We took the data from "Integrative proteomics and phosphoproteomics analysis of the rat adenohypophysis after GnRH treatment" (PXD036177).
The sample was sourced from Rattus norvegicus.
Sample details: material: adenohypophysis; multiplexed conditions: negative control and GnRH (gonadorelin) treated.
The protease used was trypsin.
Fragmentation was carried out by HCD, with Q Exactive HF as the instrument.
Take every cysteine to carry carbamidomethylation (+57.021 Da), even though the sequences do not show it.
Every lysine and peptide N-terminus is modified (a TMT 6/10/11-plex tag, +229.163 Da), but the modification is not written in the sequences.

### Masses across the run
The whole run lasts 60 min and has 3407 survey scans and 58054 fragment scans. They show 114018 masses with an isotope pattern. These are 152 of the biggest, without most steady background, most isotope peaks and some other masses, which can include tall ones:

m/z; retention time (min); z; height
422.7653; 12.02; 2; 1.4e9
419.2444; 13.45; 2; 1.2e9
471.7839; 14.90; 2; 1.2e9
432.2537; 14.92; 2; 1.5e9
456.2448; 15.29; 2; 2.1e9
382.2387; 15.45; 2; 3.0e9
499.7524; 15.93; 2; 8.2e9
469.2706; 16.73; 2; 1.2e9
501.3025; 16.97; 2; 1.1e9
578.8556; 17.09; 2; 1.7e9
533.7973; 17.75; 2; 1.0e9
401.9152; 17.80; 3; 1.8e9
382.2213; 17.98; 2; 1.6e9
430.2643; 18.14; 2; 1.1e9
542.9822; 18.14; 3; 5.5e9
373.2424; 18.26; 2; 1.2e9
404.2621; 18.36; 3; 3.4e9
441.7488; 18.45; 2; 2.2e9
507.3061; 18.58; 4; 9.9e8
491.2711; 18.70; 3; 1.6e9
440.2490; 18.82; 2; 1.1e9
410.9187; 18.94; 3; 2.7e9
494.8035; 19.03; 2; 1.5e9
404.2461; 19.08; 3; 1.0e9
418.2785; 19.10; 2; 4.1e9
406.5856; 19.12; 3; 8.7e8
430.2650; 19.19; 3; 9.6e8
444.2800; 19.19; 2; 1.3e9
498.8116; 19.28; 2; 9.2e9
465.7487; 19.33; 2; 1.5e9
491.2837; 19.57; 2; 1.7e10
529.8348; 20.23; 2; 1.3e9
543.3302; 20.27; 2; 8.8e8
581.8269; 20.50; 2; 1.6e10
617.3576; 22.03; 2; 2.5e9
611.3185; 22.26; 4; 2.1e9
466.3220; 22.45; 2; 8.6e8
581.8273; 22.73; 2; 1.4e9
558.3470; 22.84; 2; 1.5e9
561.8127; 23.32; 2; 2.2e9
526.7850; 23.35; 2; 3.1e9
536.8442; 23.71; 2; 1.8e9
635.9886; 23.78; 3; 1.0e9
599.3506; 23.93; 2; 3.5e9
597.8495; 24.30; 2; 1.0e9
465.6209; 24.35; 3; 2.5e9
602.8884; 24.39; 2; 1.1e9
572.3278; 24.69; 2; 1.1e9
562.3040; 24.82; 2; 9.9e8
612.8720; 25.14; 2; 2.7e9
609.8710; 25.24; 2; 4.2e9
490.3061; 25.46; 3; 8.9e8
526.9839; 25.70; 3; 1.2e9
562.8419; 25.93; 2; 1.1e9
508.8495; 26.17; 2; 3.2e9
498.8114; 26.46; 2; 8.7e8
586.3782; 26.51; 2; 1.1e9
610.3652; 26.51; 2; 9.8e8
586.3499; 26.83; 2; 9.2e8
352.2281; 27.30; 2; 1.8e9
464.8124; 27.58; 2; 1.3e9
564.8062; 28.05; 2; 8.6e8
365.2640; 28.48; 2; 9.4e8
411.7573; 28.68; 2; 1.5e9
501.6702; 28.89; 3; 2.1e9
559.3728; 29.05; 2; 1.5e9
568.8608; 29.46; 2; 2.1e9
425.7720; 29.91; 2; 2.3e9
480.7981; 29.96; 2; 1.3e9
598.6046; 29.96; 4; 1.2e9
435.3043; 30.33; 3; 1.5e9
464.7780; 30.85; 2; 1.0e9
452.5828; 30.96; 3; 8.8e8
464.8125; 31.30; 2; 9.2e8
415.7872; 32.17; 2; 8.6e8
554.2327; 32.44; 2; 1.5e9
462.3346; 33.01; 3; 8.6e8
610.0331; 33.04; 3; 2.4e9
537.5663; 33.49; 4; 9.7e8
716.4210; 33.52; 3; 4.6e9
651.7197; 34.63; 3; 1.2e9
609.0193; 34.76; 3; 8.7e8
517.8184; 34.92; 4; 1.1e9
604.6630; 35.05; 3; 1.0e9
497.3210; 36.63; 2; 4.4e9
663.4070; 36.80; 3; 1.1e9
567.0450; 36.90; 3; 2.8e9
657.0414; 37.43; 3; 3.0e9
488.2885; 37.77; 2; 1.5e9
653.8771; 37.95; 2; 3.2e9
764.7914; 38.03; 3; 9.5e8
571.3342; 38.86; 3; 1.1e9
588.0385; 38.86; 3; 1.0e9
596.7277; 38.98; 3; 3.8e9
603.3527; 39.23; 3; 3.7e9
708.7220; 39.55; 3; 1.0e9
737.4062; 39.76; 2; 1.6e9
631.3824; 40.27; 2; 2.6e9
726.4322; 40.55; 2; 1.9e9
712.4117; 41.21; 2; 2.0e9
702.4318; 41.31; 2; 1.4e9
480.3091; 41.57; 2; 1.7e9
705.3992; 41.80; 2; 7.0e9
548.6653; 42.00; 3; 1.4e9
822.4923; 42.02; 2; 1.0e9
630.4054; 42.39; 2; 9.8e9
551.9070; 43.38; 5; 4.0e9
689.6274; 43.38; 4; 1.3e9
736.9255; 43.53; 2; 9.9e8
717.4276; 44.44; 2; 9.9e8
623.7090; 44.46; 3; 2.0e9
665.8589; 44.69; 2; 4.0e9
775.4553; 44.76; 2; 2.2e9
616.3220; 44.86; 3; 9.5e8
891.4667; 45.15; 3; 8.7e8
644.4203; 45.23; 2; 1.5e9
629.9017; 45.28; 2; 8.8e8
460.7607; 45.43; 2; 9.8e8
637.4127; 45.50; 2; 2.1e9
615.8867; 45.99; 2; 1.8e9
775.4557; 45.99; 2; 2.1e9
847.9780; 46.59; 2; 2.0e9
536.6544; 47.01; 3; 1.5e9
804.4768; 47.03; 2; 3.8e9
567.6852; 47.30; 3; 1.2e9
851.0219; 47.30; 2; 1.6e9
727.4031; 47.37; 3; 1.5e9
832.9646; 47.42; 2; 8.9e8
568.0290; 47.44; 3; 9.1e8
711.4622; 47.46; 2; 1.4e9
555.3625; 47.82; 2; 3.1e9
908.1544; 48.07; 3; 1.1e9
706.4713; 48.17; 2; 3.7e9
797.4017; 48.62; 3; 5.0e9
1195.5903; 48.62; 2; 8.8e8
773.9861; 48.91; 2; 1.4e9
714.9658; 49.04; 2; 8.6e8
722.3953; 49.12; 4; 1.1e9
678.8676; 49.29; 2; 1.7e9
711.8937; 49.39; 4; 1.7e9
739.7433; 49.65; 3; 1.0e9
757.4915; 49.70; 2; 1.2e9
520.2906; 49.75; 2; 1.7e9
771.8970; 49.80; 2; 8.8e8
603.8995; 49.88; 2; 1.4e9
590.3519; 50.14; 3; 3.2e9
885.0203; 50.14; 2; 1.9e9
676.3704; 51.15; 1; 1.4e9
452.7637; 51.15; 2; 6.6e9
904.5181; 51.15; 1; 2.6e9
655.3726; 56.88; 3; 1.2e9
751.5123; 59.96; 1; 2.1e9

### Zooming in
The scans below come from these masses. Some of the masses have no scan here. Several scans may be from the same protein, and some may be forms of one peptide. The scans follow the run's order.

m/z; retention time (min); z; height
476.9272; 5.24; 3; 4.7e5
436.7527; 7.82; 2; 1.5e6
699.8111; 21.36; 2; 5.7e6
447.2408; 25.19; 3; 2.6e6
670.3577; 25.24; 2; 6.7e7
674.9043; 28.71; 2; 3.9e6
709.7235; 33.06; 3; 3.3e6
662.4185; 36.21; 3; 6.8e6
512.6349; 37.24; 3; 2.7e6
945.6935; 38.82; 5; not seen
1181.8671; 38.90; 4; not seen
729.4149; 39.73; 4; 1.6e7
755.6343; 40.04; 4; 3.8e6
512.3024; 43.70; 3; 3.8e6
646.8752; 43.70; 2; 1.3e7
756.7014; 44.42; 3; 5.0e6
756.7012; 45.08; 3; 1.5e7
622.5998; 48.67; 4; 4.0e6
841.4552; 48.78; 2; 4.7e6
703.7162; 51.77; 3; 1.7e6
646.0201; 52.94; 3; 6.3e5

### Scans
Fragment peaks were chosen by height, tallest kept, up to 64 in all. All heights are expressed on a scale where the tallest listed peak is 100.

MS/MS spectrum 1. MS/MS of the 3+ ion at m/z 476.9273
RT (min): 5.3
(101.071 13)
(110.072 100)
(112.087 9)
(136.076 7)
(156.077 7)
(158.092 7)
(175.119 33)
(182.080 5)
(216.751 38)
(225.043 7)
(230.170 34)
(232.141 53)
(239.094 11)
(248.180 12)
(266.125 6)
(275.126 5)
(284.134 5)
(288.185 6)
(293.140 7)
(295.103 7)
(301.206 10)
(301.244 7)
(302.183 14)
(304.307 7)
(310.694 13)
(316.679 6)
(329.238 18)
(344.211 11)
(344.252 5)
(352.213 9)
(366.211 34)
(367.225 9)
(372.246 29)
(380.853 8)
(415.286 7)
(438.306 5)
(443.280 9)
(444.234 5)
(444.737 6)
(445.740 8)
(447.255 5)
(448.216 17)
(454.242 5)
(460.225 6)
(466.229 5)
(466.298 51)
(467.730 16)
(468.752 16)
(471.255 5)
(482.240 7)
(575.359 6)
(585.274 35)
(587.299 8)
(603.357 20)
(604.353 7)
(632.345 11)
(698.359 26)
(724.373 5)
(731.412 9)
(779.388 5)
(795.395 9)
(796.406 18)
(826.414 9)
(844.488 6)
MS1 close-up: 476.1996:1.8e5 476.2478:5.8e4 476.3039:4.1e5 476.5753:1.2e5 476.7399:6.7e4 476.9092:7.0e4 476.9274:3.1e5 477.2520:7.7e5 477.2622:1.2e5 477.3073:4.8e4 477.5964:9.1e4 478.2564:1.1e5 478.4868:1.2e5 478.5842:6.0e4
Labelled peaks: 175.12: y1 +R; 232.14: y2 +G; 448.22: y4 +TD; 585.27: y5 +H; 293.14: y5²⁺; 698.36: y6 +I; 826.41: y7 +Q; 482.24: y8²⁺ +H; 329.24: b1 +V; 466.30: b2 +H; 603.36: b3 +H; 302.18: b3²⁺; 731.41: b4 +Q; 366.21: b4²⁺; 158.09: y1-NH3; 284.13: y5-H2O²⁺; 301.24: a1; 438.31: a2; 575.36: a3; 471.26: prec-NH3³⁺; 266.13: int HQ; 275.13: int HH; 101.07: immonium Q; 110.07: immonium H; 112.09: immonium R-NH3; 230.17: intact tag
Likeliest peptide: VHHQIHTDGR
ID confidence: near certain
Lower-ranked matches: none

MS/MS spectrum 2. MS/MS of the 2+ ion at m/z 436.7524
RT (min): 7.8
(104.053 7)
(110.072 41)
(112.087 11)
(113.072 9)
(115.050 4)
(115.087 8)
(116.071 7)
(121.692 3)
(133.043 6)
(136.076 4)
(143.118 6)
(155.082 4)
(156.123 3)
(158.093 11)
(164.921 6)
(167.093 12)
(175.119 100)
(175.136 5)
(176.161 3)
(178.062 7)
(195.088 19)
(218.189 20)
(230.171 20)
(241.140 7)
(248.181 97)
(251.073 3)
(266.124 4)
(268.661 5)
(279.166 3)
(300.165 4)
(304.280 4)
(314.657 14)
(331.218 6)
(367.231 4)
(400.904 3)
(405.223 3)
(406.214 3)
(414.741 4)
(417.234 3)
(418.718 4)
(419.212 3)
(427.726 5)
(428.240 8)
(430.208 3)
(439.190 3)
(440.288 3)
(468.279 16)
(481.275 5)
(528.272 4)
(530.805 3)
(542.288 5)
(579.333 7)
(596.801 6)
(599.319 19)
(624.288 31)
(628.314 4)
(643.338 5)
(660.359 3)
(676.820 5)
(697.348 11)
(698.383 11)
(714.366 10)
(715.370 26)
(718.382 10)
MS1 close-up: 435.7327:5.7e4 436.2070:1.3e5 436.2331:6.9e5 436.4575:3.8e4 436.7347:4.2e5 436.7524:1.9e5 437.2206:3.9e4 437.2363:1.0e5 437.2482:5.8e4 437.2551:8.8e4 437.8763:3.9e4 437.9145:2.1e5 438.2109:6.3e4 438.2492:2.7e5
Labelled peaks: nothing assigned
Likeliest peptide: not identified

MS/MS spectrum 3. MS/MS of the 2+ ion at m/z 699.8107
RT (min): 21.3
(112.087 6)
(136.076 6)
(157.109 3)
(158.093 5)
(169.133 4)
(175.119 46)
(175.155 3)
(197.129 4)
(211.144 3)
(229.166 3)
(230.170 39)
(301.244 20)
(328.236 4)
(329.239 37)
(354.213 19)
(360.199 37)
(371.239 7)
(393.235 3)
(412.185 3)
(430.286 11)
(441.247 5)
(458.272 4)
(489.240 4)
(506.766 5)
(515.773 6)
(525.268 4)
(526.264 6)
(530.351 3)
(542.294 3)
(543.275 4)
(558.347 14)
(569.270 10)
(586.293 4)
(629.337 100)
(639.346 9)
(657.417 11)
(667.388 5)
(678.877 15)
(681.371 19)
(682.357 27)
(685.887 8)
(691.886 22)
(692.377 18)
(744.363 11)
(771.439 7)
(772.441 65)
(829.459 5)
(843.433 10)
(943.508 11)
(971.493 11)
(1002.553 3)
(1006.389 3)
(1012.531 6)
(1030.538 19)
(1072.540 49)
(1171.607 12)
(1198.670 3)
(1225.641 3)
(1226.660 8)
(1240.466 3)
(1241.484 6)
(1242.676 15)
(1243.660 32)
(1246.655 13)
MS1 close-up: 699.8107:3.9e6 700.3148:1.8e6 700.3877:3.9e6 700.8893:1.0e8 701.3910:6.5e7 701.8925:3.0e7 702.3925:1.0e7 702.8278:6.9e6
Labelled peaks: 175.12: y1 +R; 1006.39: y7; 393.24: b1 +Y; 157.11: y1-H2O; 158.09: y1-NH3; 112.09: immonium R-NH3; 136.08: immonium Y; 230.17: intact tag
Likeliest peptide: YQCYCYGR
ID confidence: very likely
Lower-ranked matches: none

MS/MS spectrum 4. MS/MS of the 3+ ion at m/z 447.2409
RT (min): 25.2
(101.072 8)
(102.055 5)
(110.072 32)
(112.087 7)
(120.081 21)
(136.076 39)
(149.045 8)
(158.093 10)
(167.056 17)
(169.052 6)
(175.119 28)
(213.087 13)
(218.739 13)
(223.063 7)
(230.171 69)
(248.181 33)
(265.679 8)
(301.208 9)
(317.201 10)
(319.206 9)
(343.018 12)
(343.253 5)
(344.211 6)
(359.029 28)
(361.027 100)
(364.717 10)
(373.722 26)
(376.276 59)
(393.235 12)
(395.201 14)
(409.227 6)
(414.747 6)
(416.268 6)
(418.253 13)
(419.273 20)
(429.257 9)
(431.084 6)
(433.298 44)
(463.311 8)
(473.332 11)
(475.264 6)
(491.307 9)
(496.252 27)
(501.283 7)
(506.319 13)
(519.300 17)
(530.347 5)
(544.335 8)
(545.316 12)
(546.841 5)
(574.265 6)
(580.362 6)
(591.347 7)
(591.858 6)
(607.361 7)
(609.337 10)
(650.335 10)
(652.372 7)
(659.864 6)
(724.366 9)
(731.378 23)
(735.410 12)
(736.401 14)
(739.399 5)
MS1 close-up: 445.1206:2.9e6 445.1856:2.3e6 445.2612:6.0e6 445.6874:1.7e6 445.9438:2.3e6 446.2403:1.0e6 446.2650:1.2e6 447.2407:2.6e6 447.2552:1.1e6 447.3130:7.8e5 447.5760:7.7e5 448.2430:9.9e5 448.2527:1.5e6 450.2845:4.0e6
Labelled peaks: 175.12: y1 +R; 395.20: y3 +GY; 496.25: y4 +T; 609.34: y5 +I; 724.37: y6 +D; 317.20: b1 +S; 418.25: b2 +T; 519.30: b3 +T; 731.38: b5 +PD; 158.09: y1-NH3; 501.28: b3-H2O; 491.31: a3; 112.09: immonium R-NH3; 136.08: immonium Y; 230.17: intact tag
Likeliest peptide: STTPDITGYR
ID confidence: near certain
Lower-ranked matches: none

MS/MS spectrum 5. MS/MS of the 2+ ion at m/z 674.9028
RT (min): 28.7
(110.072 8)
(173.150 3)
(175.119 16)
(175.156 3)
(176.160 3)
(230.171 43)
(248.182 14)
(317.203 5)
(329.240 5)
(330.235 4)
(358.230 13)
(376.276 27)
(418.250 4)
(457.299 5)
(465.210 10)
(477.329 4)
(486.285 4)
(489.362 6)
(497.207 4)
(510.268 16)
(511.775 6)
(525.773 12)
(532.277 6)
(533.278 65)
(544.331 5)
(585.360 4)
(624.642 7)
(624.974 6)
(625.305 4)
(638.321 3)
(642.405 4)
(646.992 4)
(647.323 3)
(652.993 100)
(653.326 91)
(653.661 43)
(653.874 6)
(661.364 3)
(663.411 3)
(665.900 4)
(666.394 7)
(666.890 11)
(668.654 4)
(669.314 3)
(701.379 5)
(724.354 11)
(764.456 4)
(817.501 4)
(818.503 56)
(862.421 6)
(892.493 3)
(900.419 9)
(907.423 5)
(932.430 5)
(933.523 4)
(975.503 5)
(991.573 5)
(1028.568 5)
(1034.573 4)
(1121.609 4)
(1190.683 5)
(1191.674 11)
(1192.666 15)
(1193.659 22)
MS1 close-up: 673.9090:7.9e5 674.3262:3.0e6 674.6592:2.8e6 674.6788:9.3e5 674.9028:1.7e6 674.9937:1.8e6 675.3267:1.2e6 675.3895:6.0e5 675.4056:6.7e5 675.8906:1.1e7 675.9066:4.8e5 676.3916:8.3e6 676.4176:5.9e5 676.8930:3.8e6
Labelled peaks: 376.28: y1 +K; 477.33: y2 +T; 663.41: y3 +W; 764.46: y4 +T; 892.49: y5 +Q; 991.57: y6 +V; 358.23: b1 +Q; 457.30: b2 +V; 585.36: b3 +Q; 330.24: a1; 665.90: prec-H2O²⁺; 666.39: prec-NH3²⁺; 230.17: intact tag
Likeliest peptide: QVQTWTK
ID confidence: very likely
Lower-ranked matches: none
Further peaks fit a co-eluting peptide: STDPTMIK [z=2] - 418.25: b2; 489.36: y2; 533.28: b3; 818.50: y5; 862.42: b6; 975.50: b7

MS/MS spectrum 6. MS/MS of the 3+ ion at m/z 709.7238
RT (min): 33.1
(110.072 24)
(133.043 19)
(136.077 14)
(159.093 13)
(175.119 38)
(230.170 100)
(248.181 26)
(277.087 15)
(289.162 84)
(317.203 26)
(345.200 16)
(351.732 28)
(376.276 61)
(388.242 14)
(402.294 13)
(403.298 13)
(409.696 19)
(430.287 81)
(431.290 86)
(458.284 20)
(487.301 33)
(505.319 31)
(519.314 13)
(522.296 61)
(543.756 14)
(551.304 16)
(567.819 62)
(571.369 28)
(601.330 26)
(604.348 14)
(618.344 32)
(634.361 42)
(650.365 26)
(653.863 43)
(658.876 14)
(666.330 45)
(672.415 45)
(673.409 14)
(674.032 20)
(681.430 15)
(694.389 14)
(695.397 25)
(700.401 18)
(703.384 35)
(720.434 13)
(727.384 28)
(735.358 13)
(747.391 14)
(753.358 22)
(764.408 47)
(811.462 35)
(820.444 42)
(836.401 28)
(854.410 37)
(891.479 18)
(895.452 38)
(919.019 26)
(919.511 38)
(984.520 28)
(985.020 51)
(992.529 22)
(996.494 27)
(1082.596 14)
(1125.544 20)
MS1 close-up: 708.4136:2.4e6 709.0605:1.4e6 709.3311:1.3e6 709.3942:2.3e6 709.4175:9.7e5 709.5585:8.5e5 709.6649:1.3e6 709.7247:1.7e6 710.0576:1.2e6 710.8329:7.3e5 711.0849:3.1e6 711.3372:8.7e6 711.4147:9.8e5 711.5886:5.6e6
Labelled peaks: 175.12: y1 +R; 289.16: y2 +N; 522.30: y7²⁺; 727.38: y11²⁺; 345.20: b1 +D; 458.28: b2 +L; 571.37: b3 +L; 672.42: b4 +T; 1082.60: b8; 720.43: b9²⁺ +K; 919.02: b13²⁺; 317.20: a1; 430.29: a2; 703.38: prec-NH3³⁺; 230.17: intact tag
Likeliest peptide: DLLTPPTDKPGQDNR selected as M+2
ID confidence: very likely
Lower-ranked matches: DLLTPPTDKPGQ[+0.9840]DNR selected as M+1 (long shot)

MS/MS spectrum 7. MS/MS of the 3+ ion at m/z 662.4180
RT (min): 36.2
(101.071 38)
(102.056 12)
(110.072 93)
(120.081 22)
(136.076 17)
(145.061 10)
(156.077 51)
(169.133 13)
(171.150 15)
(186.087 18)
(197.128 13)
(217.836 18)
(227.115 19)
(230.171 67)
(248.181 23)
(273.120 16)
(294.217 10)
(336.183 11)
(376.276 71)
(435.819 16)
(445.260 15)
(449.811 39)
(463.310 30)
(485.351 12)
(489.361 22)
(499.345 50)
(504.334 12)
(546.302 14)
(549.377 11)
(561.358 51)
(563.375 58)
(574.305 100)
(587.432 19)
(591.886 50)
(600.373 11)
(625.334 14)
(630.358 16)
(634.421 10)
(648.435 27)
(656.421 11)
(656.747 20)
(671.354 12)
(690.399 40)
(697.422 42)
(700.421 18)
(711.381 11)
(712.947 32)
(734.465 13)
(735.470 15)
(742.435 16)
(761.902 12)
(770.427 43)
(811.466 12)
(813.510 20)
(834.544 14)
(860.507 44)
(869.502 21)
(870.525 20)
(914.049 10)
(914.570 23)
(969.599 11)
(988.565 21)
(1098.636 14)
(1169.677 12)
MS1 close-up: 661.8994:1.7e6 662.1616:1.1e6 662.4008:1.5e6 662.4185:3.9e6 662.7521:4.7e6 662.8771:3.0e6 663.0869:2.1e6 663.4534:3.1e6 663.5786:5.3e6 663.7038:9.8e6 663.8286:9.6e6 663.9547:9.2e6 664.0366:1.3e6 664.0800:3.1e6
Labelled peaks: 376.28: y1 +K; 504.33: y2 +Q; 561.36: y3 +G; 690.40: y4 +E; 860.51: y6 +GL; 988.57: y7 +Q; 587.43: b1 +K; 294.22: b1²⁺; 449.81: b4²⁺ +PTL; 499.35: b5²⁺ +V; 563.38: b6²⁺ +Q; 591.89: b7²⁺ +G; 712.95: b9²⁺ +LE; 656.42: prec-H2O³⁺; 656.75: prec-NH3³⁺; 101.07: immonium Q; 102.06: immonium E; 230.17: intact tag
Likeliest peptide: KPTLVQGLEGQK
ID confidence: near certain
Lower-ranked matches: none

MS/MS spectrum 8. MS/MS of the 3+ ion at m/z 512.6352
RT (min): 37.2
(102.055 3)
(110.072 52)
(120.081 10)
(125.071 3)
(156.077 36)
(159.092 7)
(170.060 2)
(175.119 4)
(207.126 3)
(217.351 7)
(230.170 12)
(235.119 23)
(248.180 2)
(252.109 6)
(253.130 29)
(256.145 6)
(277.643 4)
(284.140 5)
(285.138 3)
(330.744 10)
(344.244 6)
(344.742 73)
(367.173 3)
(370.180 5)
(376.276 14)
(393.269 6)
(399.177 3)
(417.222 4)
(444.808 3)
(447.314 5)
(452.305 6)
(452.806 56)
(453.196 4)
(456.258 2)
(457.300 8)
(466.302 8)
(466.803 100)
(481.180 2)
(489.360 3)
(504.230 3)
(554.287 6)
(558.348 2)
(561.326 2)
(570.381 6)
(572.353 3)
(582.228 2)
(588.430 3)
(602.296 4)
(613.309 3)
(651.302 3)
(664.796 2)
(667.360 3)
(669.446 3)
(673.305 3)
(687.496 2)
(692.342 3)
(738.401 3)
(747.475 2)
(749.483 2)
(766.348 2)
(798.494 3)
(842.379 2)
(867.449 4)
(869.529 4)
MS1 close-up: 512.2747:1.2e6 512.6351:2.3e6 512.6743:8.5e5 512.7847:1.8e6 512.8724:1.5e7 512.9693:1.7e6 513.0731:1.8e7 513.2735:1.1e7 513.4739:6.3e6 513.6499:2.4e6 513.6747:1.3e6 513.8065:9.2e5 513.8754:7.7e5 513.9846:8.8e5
Labelled peaks: 175.12: y1 +R; 417.22: y3 +NQ; 554.29: y4 +H; 277.64: y4²⁺; 667.36: y5 +L; 738.40: y6 +A; 867.45: y7 +E; 457.30: b2 +NI; 570.38: b3 +I; 669.45: b4 +V; 798.49: b5 +E; 869.53: b6 +A; 102.06: immonium E; 110.07: immonium H; 230.17: intact tag
Likeliest peptide: NIIVEALHNQR
ID confidence: very likely
Lower-ranked matches: none

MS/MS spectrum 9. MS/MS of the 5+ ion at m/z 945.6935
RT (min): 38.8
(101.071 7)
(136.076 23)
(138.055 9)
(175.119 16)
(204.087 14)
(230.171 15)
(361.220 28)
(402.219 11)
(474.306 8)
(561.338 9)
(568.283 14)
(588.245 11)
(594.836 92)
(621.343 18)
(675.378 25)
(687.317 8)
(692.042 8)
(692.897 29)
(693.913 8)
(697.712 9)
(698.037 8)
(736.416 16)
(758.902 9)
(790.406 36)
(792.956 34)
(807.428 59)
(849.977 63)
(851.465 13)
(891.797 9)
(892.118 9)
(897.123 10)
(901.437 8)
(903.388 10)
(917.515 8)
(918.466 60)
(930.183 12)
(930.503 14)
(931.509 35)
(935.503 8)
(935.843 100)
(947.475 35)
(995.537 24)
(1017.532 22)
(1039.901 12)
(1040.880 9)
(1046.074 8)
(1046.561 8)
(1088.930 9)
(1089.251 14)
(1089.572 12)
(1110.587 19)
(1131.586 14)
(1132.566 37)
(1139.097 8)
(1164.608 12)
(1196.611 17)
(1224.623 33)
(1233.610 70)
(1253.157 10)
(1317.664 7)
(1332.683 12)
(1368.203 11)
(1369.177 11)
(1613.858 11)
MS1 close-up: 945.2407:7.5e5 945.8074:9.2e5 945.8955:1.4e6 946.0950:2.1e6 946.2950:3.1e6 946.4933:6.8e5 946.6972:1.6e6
Labelled peaks: 175.12: y1 +R; 361.22: y3 +SV; 474.31: y4 +I; 561.34: y5 +S; 675.38: y6 +N; 790.41: y7 +D; 918.47: y8 +Q; 1017.53: y9 +V; 1132.57: y10 +D; 1233.61: y11 +T; 1332.68: y12 +V; 1139.10: y18²⁺; 1196.61: y19²⁺ +D; 1253.16: y20²⁺ +I; 1317.66: y21²⁺ +E; 1368.20: y22²⁺ +T; 402.22: b2 +GD; 594.84: b8²⁺; 692.90: b10²⁺ +PV; 736.42: b11²⁺ +S; 792.96: b12²⁺ +I; 849.98: b13²⁺ +N; 931.51: b14²⁺ +Y; 995.54: b15²⁺ +Q; 1046.07: b16²⁺ +T; 1110.59: b17²⁺ +E; 1224.62: b19²⁺ +ID; 935.84: b20³⁺ +K; 1039.90: b23³⁺ +PSQ; 1131.59: b25³⁺ +M[+15.9949]Q; 1164.61: b26³⁺ +V; 901.44: y8-NH3; 568.28: b4-H2O; 588.25: int PSQM[+15.9949]Q; 687.32: int PSQM[+15.9949]QV; 101.07: immonium Q; 136.08: immonium Y; 230.17: intact tag
Likeliest peptide: GDSPASSKPVSINYQTEIDKPSQM[+15.9949]QVTDVQDNSISVR
ID confidence: near certain
Lower-ranked matches: none

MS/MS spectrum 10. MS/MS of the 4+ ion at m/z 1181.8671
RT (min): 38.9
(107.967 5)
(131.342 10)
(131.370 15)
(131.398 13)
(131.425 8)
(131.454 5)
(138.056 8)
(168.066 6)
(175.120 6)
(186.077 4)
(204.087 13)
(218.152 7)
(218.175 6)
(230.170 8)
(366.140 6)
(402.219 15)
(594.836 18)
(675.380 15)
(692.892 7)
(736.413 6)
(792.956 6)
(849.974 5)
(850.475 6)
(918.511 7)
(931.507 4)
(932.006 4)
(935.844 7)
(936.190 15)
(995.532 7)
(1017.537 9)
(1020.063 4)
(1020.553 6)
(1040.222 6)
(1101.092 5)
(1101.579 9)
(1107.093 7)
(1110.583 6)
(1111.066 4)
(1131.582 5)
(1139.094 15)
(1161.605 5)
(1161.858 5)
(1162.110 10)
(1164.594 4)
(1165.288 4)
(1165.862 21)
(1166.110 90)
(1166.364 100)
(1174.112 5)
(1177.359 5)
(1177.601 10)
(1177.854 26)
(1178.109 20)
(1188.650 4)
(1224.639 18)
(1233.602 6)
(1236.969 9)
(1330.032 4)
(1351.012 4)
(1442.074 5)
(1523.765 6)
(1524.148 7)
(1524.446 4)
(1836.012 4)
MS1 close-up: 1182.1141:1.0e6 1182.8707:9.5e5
The same neutral mass as scan 9, at another charge and at about the same time. Recurring here: that scan's b19²⁺, b20³⁺, b25³⁺, y1, y6, y9, y11 and y18²⁺.
Labelled peaks: 175.12: y1 +R; 675.38: y6; 1017.54: y9 +VQD; 1233.60: y11 +TD; 1139.09: y18²⁺; 402.22: b2 +GD; 1188.65: b8; 594.84: b8²⁺; 692.89: b10²⁺ +PV; 736.41: b11²⁺ +S; 792.96: b12²⁺ +I; 849.97: b13²⁺ +N; 931.51: b14²⁺ +Y; 995.53: b15²⁺ +Q; 1110.58: b17²⁺ +TE; 1224.64: b19²⁺ +ID; 935.84: b20³⁺ +K; 1131.58: b25³⁺; 1107.09: y18-CH4SO²⁺; 1101.58: b17-H2O²⁺; 1165.86: prec-CH4SO⁴⁺; 1177.36: prec-H2O⁴⁺; 1177.60: prec-NH3⁴⁺; 230.17: intact tag; 850.48: b13²⁺ iso1; 932.01: b14²⁺ iso1; 1166.11: prec-CH4SO⁴⁺ iso1; 1166.36: prec-CH4SO⁴⁺ iso2; 1177.85: prec-NH3⁴⁺ iso1; 1178.11: prec-NH3⁴⁺ iso2
Likeliest peptide: GDSPASSKPVSINYQTEIDKPSQM[+15.9949]QVTDVQDNSISVR
ID confidence: very likely
Lower-ranked matches: none

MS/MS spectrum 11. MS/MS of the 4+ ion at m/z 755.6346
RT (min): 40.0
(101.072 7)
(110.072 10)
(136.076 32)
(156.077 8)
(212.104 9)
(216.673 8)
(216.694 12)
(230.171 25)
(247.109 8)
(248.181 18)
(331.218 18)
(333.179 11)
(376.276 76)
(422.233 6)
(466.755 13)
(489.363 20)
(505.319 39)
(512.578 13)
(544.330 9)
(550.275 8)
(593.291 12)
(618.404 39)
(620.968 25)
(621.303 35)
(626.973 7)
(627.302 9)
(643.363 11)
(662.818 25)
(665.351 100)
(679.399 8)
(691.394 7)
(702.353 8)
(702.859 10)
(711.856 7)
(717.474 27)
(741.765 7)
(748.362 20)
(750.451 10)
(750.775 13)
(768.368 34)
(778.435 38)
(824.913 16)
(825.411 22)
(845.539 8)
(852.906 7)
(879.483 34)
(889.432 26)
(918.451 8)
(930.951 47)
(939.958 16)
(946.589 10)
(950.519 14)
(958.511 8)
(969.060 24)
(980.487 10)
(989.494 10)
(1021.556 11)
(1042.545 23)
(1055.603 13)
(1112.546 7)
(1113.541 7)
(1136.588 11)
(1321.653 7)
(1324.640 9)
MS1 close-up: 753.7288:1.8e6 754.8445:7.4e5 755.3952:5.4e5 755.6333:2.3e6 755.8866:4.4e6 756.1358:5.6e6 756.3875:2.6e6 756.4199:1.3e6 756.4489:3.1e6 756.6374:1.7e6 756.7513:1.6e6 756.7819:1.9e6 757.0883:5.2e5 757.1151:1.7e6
Labelled peaks: 376.28: y1 +K; 505.32: y2 +E; 665.35: y3 +C; 333.18: y3²⁺; 778.44: y4 +L; 879.48: y5 +T; 1042.55: y6 +Y; 1136.59: y17²⁺; 748.36: b4; 958.51: b6 +PL; 1324.64: b9 +HND; 662.82: b9²⁺; 768.37: b11²⁺ +PN; 512.58: b11³⁺; 824.91: b12²⁺ +L; 550.28: b12³⁺; 889.43: b13²⁺ +E; 593.29: b13³⁺; 939.96: b14²⁺ +T; 626.97: b14³⁺; 989.49: b15²⁺ +V; 1321.65: y20-NH3²⁺; 930.95: b14-H2O²⁺; 980.49: b15-H2O²⁺; 1112.55: b17-H2O²⁺; 212.10: int PN; 110.07: immonium H; 136.08: immonium Y; 230.17: intact tag; 627.30: b14³⁺ iso1; 825.41: b12²⁺ iso1
Likeliest peptide: MYSHPLHNDPNLETVYTLCEK
ID confidence: near certain
Lower-ranked matches: none
Further peaks fit a co-eluting peptide: SQVFSTAADGQTQVEIK [z=3] - 489.36: y2; 544.33: b3; 618.40: y3; 717.47: y4; 950.52: b7; 1021.56: b8

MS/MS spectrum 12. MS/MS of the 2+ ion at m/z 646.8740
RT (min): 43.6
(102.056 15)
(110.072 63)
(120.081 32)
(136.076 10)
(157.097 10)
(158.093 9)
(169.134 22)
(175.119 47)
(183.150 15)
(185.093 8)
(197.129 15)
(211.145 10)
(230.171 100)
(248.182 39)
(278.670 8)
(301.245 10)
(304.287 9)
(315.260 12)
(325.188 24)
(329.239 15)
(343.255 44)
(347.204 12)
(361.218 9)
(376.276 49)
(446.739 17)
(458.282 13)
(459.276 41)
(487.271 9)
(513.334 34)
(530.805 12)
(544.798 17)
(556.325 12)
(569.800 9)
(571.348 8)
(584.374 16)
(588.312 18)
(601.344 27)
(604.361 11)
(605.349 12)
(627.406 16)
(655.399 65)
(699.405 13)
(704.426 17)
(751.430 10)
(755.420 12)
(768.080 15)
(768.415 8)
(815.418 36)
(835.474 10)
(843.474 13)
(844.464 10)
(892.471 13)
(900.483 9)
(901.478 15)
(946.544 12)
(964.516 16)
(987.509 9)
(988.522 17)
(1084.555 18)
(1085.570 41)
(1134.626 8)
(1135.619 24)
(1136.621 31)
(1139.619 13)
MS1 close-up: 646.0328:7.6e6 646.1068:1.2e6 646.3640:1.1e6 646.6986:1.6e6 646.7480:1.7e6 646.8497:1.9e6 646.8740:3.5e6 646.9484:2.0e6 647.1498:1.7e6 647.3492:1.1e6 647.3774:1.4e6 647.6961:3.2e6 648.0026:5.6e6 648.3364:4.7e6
Labelled peaks: 175.12: y1 +R; 347.20: y3 +TA; 835.47: y7; 964.52: y8 +E; 329.24: b1 +V; 458.28: b2 +E; 605.35: b3 +F; 704.43: b4 +V; 946.54: b6 +IE; 158.09: y1-NH3; 301.25: a1; 102.06: immonium E; 120.08: immonium F; 230.17: intact tag
Likeliest peptide: VEFVIETAR
ID confidence: near certain
Lower-ranked matches: none

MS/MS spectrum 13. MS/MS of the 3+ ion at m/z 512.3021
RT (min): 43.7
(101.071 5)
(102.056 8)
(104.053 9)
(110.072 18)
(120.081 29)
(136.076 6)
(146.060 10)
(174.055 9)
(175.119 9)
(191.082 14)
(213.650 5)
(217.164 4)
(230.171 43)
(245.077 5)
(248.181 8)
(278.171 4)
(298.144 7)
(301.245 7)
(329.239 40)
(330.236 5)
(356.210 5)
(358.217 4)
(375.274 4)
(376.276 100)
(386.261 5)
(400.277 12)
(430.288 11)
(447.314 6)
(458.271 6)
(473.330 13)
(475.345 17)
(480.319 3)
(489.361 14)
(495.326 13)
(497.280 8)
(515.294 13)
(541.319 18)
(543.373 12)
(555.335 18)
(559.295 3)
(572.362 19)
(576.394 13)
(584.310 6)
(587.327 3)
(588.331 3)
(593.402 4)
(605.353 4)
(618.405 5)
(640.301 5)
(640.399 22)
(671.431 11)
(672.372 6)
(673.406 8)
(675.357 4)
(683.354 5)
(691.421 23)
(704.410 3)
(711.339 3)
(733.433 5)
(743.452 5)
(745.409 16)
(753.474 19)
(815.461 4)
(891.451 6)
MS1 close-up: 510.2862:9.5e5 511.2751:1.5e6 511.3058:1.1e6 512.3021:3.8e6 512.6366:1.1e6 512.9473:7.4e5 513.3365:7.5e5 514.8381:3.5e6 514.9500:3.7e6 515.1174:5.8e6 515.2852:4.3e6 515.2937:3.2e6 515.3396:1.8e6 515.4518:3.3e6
Labelled peaks: 376.28: y1 +K; 489.36: y2 +L; 618.41: y3 +E; 733.43: y4 +D; 430.29: b2 +TV; 543.37: b3 +L; 671.43: b4 +Q; 358.22: y4-H2O²⁺; 101.07: immonium Q; 102.06: immonium E; 104.05: immonium M; 230.17: intact tag
Likeliest peptide: TVLQMDELK
ID confidence: very likely
Lower-ranked matches: none

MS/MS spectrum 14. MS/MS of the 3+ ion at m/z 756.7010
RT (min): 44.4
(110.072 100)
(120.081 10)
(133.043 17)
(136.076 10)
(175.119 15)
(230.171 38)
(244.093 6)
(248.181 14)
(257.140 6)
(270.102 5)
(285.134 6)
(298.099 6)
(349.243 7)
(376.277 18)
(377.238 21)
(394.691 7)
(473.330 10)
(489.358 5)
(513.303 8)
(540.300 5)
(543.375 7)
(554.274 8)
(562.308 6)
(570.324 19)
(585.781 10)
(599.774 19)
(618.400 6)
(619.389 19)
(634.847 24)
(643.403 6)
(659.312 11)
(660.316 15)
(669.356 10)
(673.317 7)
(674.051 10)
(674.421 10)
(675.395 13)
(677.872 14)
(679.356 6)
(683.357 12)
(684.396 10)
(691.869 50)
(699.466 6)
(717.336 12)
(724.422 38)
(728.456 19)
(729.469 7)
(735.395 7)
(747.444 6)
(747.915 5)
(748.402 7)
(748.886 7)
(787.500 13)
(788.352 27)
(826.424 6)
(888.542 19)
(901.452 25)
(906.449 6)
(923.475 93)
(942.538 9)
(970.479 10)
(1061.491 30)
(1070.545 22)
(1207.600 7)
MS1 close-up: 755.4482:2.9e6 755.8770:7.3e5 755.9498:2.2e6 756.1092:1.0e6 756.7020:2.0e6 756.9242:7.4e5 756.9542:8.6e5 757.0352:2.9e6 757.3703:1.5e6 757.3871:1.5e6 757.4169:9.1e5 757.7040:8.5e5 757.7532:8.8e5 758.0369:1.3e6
Labelled peaks: 175.12: y1 +R; 679.36: y5; 826.42: y6 +F; 923.48: y7 +P; 1070.55: y8 +F; 1207.60: y9 +H; 660.32: b5; 717.34: b6 +G; 901.45: b8 +AL; 1061.49: b9 +C; 599.77: b10²⁺ +H; 673.32: b11²⁺ +F; 906.45: y7-NH3; 244.09: int N[+0.9840]GA; 110.07: immonium H; 120.08: immonium F; 133.04: immonium C(cam); 136.08: immonium Y; 230.17: intact tag
Likeliest peptide: GGNSN[+0.9840]GALCHFPFLYNNR
ID confidence: very likely
Lower-ranked matches: GGN[+0.9840]SNGALCHFPFLYNNR (long shot)

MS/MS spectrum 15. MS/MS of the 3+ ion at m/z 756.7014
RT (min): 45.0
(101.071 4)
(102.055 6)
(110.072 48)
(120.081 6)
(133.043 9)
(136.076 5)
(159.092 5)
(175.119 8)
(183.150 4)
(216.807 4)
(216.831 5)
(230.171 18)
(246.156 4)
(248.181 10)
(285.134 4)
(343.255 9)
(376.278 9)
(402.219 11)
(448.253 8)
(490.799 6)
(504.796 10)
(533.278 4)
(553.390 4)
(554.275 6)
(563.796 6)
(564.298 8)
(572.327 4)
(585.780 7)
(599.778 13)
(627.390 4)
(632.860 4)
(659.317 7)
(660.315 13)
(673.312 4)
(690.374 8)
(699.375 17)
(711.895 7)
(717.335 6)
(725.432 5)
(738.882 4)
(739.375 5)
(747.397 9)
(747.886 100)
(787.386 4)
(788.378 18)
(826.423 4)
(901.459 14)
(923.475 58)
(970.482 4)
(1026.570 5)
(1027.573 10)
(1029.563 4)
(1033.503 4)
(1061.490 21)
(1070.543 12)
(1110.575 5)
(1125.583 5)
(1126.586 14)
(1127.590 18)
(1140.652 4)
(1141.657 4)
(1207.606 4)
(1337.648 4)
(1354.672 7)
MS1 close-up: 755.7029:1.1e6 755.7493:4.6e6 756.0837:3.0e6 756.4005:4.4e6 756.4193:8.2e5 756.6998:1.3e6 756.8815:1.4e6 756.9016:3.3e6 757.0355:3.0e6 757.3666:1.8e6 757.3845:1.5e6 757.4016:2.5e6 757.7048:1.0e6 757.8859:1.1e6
The same precursor as scan 14. Recurring here: scan 14's b9, b10²⁺, b11²⁺, y1, y6, y7, y8 and y9.
Labelled peaks: 175.12: y1 +R; 826.42: y6; 923.48: y7 +P; 1070.54: y8 +F; 1207.61: y9 +H; 660.32: b5; 717.34: b6 +G; 788.38: b7 +A; 901.46: b8 +L; 1061.49: b9 +C; 599.78: b10²⁺ +H; 673.31: b11²⁺ +F; 110.07: immonium H; 120.08: immonium F; 133.04: immonium C(cam); 136.08: immonium Y; 230.17: intact tag
Likeliest peptide: GGNSN[+0.9840]GALCHFPFLYNNR
ID confidence: very likely
Lower-ranked matches: GGN[+0.9840]SNGALCHFPFLYNNR (long shot)

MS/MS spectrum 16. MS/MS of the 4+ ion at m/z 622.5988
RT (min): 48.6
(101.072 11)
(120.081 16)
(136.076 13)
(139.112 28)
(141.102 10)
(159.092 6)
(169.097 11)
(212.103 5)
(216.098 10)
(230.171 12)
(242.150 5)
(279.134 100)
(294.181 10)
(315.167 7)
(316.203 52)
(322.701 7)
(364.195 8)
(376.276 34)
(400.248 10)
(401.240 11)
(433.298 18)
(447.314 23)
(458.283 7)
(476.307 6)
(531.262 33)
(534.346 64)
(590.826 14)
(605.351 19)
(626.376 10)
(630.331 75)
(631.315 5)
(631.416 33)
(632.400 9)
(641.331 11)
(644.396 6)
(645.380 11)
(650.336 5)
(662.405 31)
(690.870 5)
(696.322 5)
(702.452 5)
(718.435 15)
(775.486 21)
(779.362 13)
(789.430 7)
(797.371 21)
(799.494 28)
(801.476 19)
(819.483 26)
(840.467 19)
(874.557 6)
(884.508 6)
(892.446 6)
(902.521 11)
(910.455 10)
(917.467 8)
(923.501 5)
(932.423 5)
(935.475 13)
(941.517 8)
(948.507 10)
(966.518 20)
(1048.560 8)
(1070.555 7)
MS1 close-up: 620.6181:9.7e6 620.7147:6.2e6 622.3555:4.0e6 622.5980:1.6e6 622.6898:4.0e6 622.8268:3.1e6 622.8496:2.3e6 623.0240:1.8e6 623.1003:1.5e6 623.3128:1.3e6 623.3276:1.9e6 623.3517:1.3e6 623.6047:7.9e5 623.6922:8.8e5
Labelled peaks: 376.28: y1 +K; 447.31: y2 +A; 534.35: y3 +S; 662.41: y4 +Q; 775.49: y5 +L; 874.56: y6 +V; 645.38: y10²⁺; 531.26: b3 +GED; 630.33: b4 +V; 840.47: b6 +PL; 941.52: b7 +T; 1070.56: b8 +E; 644.40: y4-H2O; 322.70: y4-H2O²⁺; 923.50: b7-H2O; 315.17: int VSQ; 101.07: immonium Q; 230.17: intact tag
Likeliest peptide: GEDVPLTEQTVSQVLQSAK
ID confidence: near certain
Lower-ranked matches: none

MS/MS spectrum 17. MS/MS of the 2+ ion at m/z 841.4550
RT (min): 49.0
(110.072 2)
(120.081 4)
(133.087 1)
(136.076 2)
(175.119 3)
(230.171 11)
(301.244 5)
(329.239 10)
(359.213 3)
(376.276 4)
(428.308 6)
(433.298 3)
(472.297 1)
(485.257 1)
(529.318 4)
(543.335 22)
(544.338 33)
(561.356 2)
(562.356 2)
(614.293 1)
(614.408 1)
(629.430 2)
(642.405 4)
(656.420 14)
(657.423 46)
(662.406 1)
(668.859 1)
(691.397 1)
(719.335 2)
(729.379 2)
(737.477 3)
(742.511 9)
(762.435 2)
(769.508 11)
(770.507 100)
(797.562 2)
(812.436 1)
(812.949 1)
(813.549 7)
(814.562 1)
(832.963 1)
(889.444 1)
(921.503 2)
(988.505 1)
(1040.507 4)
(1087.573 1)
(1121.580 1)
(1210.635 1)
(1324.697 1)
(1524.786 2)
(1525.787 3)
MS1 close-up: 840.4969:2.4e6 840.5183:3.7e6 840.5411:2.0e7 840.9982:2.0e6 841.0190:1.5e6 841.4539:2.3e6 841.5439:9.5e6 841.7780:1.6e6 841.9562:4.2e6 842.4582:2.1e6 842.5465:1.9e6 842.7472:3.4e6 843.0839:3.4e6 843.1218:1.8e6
Labelled peaks: 175.12: y1 +R; 614.29: y4 +EYF; 1040.51: y8; 359.21: b1 +E; 472.30: b2 +L; 529.32: b3 +G; 642.41: b4 +I; 614.41: a4; 120.08: immonium F; 136.08: immonium Y; 230.17: intact tag
Likeliest peptide: ELGIPTVEEYFR
ID confidence: very likely
Lower-ranked matches: none

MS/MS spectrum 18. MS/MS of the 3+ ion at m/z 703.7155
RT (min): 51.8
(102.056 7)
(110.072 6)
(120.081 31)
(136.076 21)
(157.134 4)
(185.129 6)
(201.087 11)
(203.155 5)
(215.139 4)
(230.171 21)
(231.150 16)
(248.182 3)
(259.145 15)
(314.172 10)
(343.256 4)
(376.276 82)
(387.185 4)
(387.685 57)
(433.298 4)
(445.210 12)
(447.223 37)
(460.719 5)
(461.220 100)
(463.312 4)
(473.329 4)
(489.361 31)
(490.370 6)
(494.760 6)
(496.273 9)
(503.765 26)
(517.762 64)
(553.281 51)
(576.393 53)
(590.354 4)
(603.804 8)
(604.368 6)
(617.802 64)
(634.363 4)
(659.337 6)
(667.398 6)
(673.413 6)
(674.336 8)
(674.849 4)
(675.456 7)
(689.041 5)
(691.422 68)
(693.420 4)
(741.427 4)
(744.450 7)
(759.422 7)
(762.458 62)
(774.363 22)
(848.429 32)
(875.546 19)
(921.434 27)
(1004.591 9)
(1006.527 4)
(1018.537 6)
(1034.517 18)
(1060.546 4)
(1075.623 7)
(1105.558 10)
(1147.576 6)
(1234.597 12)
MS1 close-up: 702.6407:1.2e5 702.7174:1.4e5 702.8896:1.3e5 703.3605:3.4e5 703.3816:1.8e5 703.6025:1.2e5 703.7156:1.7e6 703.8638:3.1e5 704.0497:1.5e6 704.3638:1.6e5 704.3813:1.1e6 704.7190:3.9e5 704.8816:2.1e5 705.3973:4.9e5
Labelled peaks: 376.28: y1 +K; 489.36: y2 +L; 576.39: y3 +S; 691.42: y4 +D; 762.46: y5 +A; 875.55: y6 +L; 1004.59: y7 +E; 1075.62: y8 +A; 496.27: b2 +EH; 659.34: b3 +Y; 774.36: b4 +D; 387.69: b4²⁺; 921.43: b5 +F; 461.22: b5²⁺; 1034.52: b6 +L; 517.76: b6²⁺; 1105.56: b7 +A; 553.28: b7²⁺; 1234.60: b8 +E; 617.80: b8²⁺; 673.41: y4-H2O; 744.45: y5-H2O; 1006.53: a6; 157.13: int LA-CO; 185.13: int LA; 201.09: int AE; 314.17: int LAE; 447.22: int DFLA; 102.06: immonium E; 110.07: immonium H; 120.08: immonium F; 136.08: immonium Y; 230.17: intact tag
Likeliest peptide: EHYDFLAELADSLK
ID confidence: near certain
Lower-ranked matches: none

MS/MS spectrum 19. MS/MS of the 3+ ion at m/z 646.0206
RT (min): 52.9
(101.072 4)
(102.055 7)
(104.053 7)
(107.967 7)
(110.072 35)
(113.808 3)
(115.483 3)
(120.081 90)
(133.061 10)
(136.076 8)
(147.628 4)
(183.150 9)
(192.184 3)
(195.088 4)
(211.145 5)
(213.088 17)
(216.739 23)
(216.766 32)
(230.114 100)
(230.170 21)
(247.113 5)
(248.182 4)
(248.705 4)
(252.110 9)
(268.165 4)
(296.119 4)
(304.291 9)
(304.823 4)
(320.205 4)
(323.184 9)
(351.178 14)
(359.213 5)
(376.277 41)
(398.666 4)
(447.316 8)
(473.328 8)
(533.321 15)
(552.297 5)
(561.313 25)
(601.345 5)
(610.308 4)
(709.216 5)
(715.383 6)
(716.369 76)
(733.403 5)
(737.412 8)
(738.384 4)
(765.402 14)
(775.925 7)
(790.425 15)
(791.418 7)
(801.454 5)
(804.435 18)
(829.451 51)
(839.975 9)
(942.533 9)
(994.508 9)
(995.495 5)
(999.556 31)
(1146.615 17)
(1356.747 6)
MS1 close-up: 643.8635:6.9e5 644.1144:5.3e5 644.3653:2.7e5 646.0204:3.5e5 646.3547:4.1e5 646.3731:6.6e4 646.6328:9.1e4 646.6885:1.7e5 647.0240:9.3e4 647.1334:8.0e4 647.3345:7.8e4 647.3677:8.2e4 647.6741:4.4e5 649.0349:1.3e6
Labelled peaks: 133.06: y1 +N; 230.11: y2 +P; 790.43: y8; 994.51: y10 +GF; 359.21: b1 +E; 601.35: b3 +LE; 716.37: b4 +D; 829.45: b5 +L; 942.53: b6 +L; 999.56: b7 +G; 1146.62: b8 +F; 1356.75: b10 +PL; 775.93: b12²⁺ +HG; 804.44: b13²⁺ +G; 213.09: y2-NH3; 801.45: a5; 183.15: int PL-CO; 195.09: int HG; 211.15: int PL; 252.11: int HGG; 351.18: int HGGV; 561.31: int PLHGGV; 102.06: immonium E; 110.07: immonium H; 120.08: immonium F; 230.17: intact tag
Likeliest peptide: ELEDLLGFPLHGGVPN
ID confidence: near certain
Lower-ranked matches: none

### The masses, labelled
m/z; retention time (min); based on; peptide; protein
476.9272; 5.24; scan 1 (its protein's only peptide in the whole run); VHHQIHTDGR; Zfp719 (rests on one peptide)
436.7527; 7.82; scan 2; no label; -
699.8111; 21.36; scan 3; YQCYCYGR; Fn1
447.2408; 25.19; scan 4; STTPDITGYR; Fn1
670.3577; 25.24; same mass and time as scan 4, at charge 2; STTPDITGYR; Fn1
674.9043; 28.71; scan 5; QVQTWTK; Acad10
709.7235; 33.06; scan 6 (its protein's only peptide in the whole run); DLLTPPTDKPGQDNR selected as M+2; Kdm2a (rests on one peptide)
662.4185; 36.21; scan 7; KPTLVQGLEGQK; Herc2
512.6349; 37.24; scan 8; NIIVEALHNQR; Fn1
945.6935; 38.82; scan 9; GDSPASSKPVSINYQTEIDKPSQM[+15.9949]QVTDVQDNSISVR; Fn1
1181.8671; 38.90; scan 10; GDSPASSKPVSINYQTEIDKPSQM[+15.9949]QVTDVQDNSISVR; Fn1
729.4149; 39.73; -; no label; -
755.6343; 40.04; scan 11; MYSHPLHNDPNLETVYTLCEK; Mtrex
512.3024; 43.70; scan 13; TVLQMDELK; Mtrex
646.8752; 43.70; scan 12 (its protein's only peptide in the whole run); VEFVIETAR; Irf2bp2 (rests on one peptide)
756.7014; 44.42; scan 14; GGNSN[+0.9840]GALCHFPFLYNNR (site uncertain); a variant or close relative of Fn1
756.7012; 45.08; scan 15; GGNSN[+0.9840]GALCHFPFLYNNR (site uncertain); a variant or close relative of Fn1
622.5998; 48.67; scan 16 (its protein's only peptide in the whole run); GEDVPLTEQTVSQVLQSAK; Copz1 (rests on one peptide)
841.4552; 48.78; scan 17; ELGIPTVEEYFR; Acad10
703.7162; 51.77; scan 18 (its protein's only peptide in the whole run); EHYDFLAELADSLK; Steap4 (rests on one peptide)
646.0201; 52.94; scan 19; ELEDLLGFPLHGGVPN; Acad10

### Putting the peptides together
- Scans 3, 4, 8, 9, 10, 14 and 15: 5 peptides of Fibronectin (Fn1, P04937) or of its close relatives.
- Scans 5, 17 and 19: 3 peptides of Acyl-CoA dehydrogenase family, member 10 (Acad10, A0ABZ3NNP8). These scans cover residues 240-255, 421-427 and 522-533 of its 1100 residues.
- Scans 11 and 13: 2 peptides of Exosome RNA helicase MTR4 (Mtrex, A0A8I5ZXU0). These scans cover residues 804-824 and 844-852 of its 1109 residues.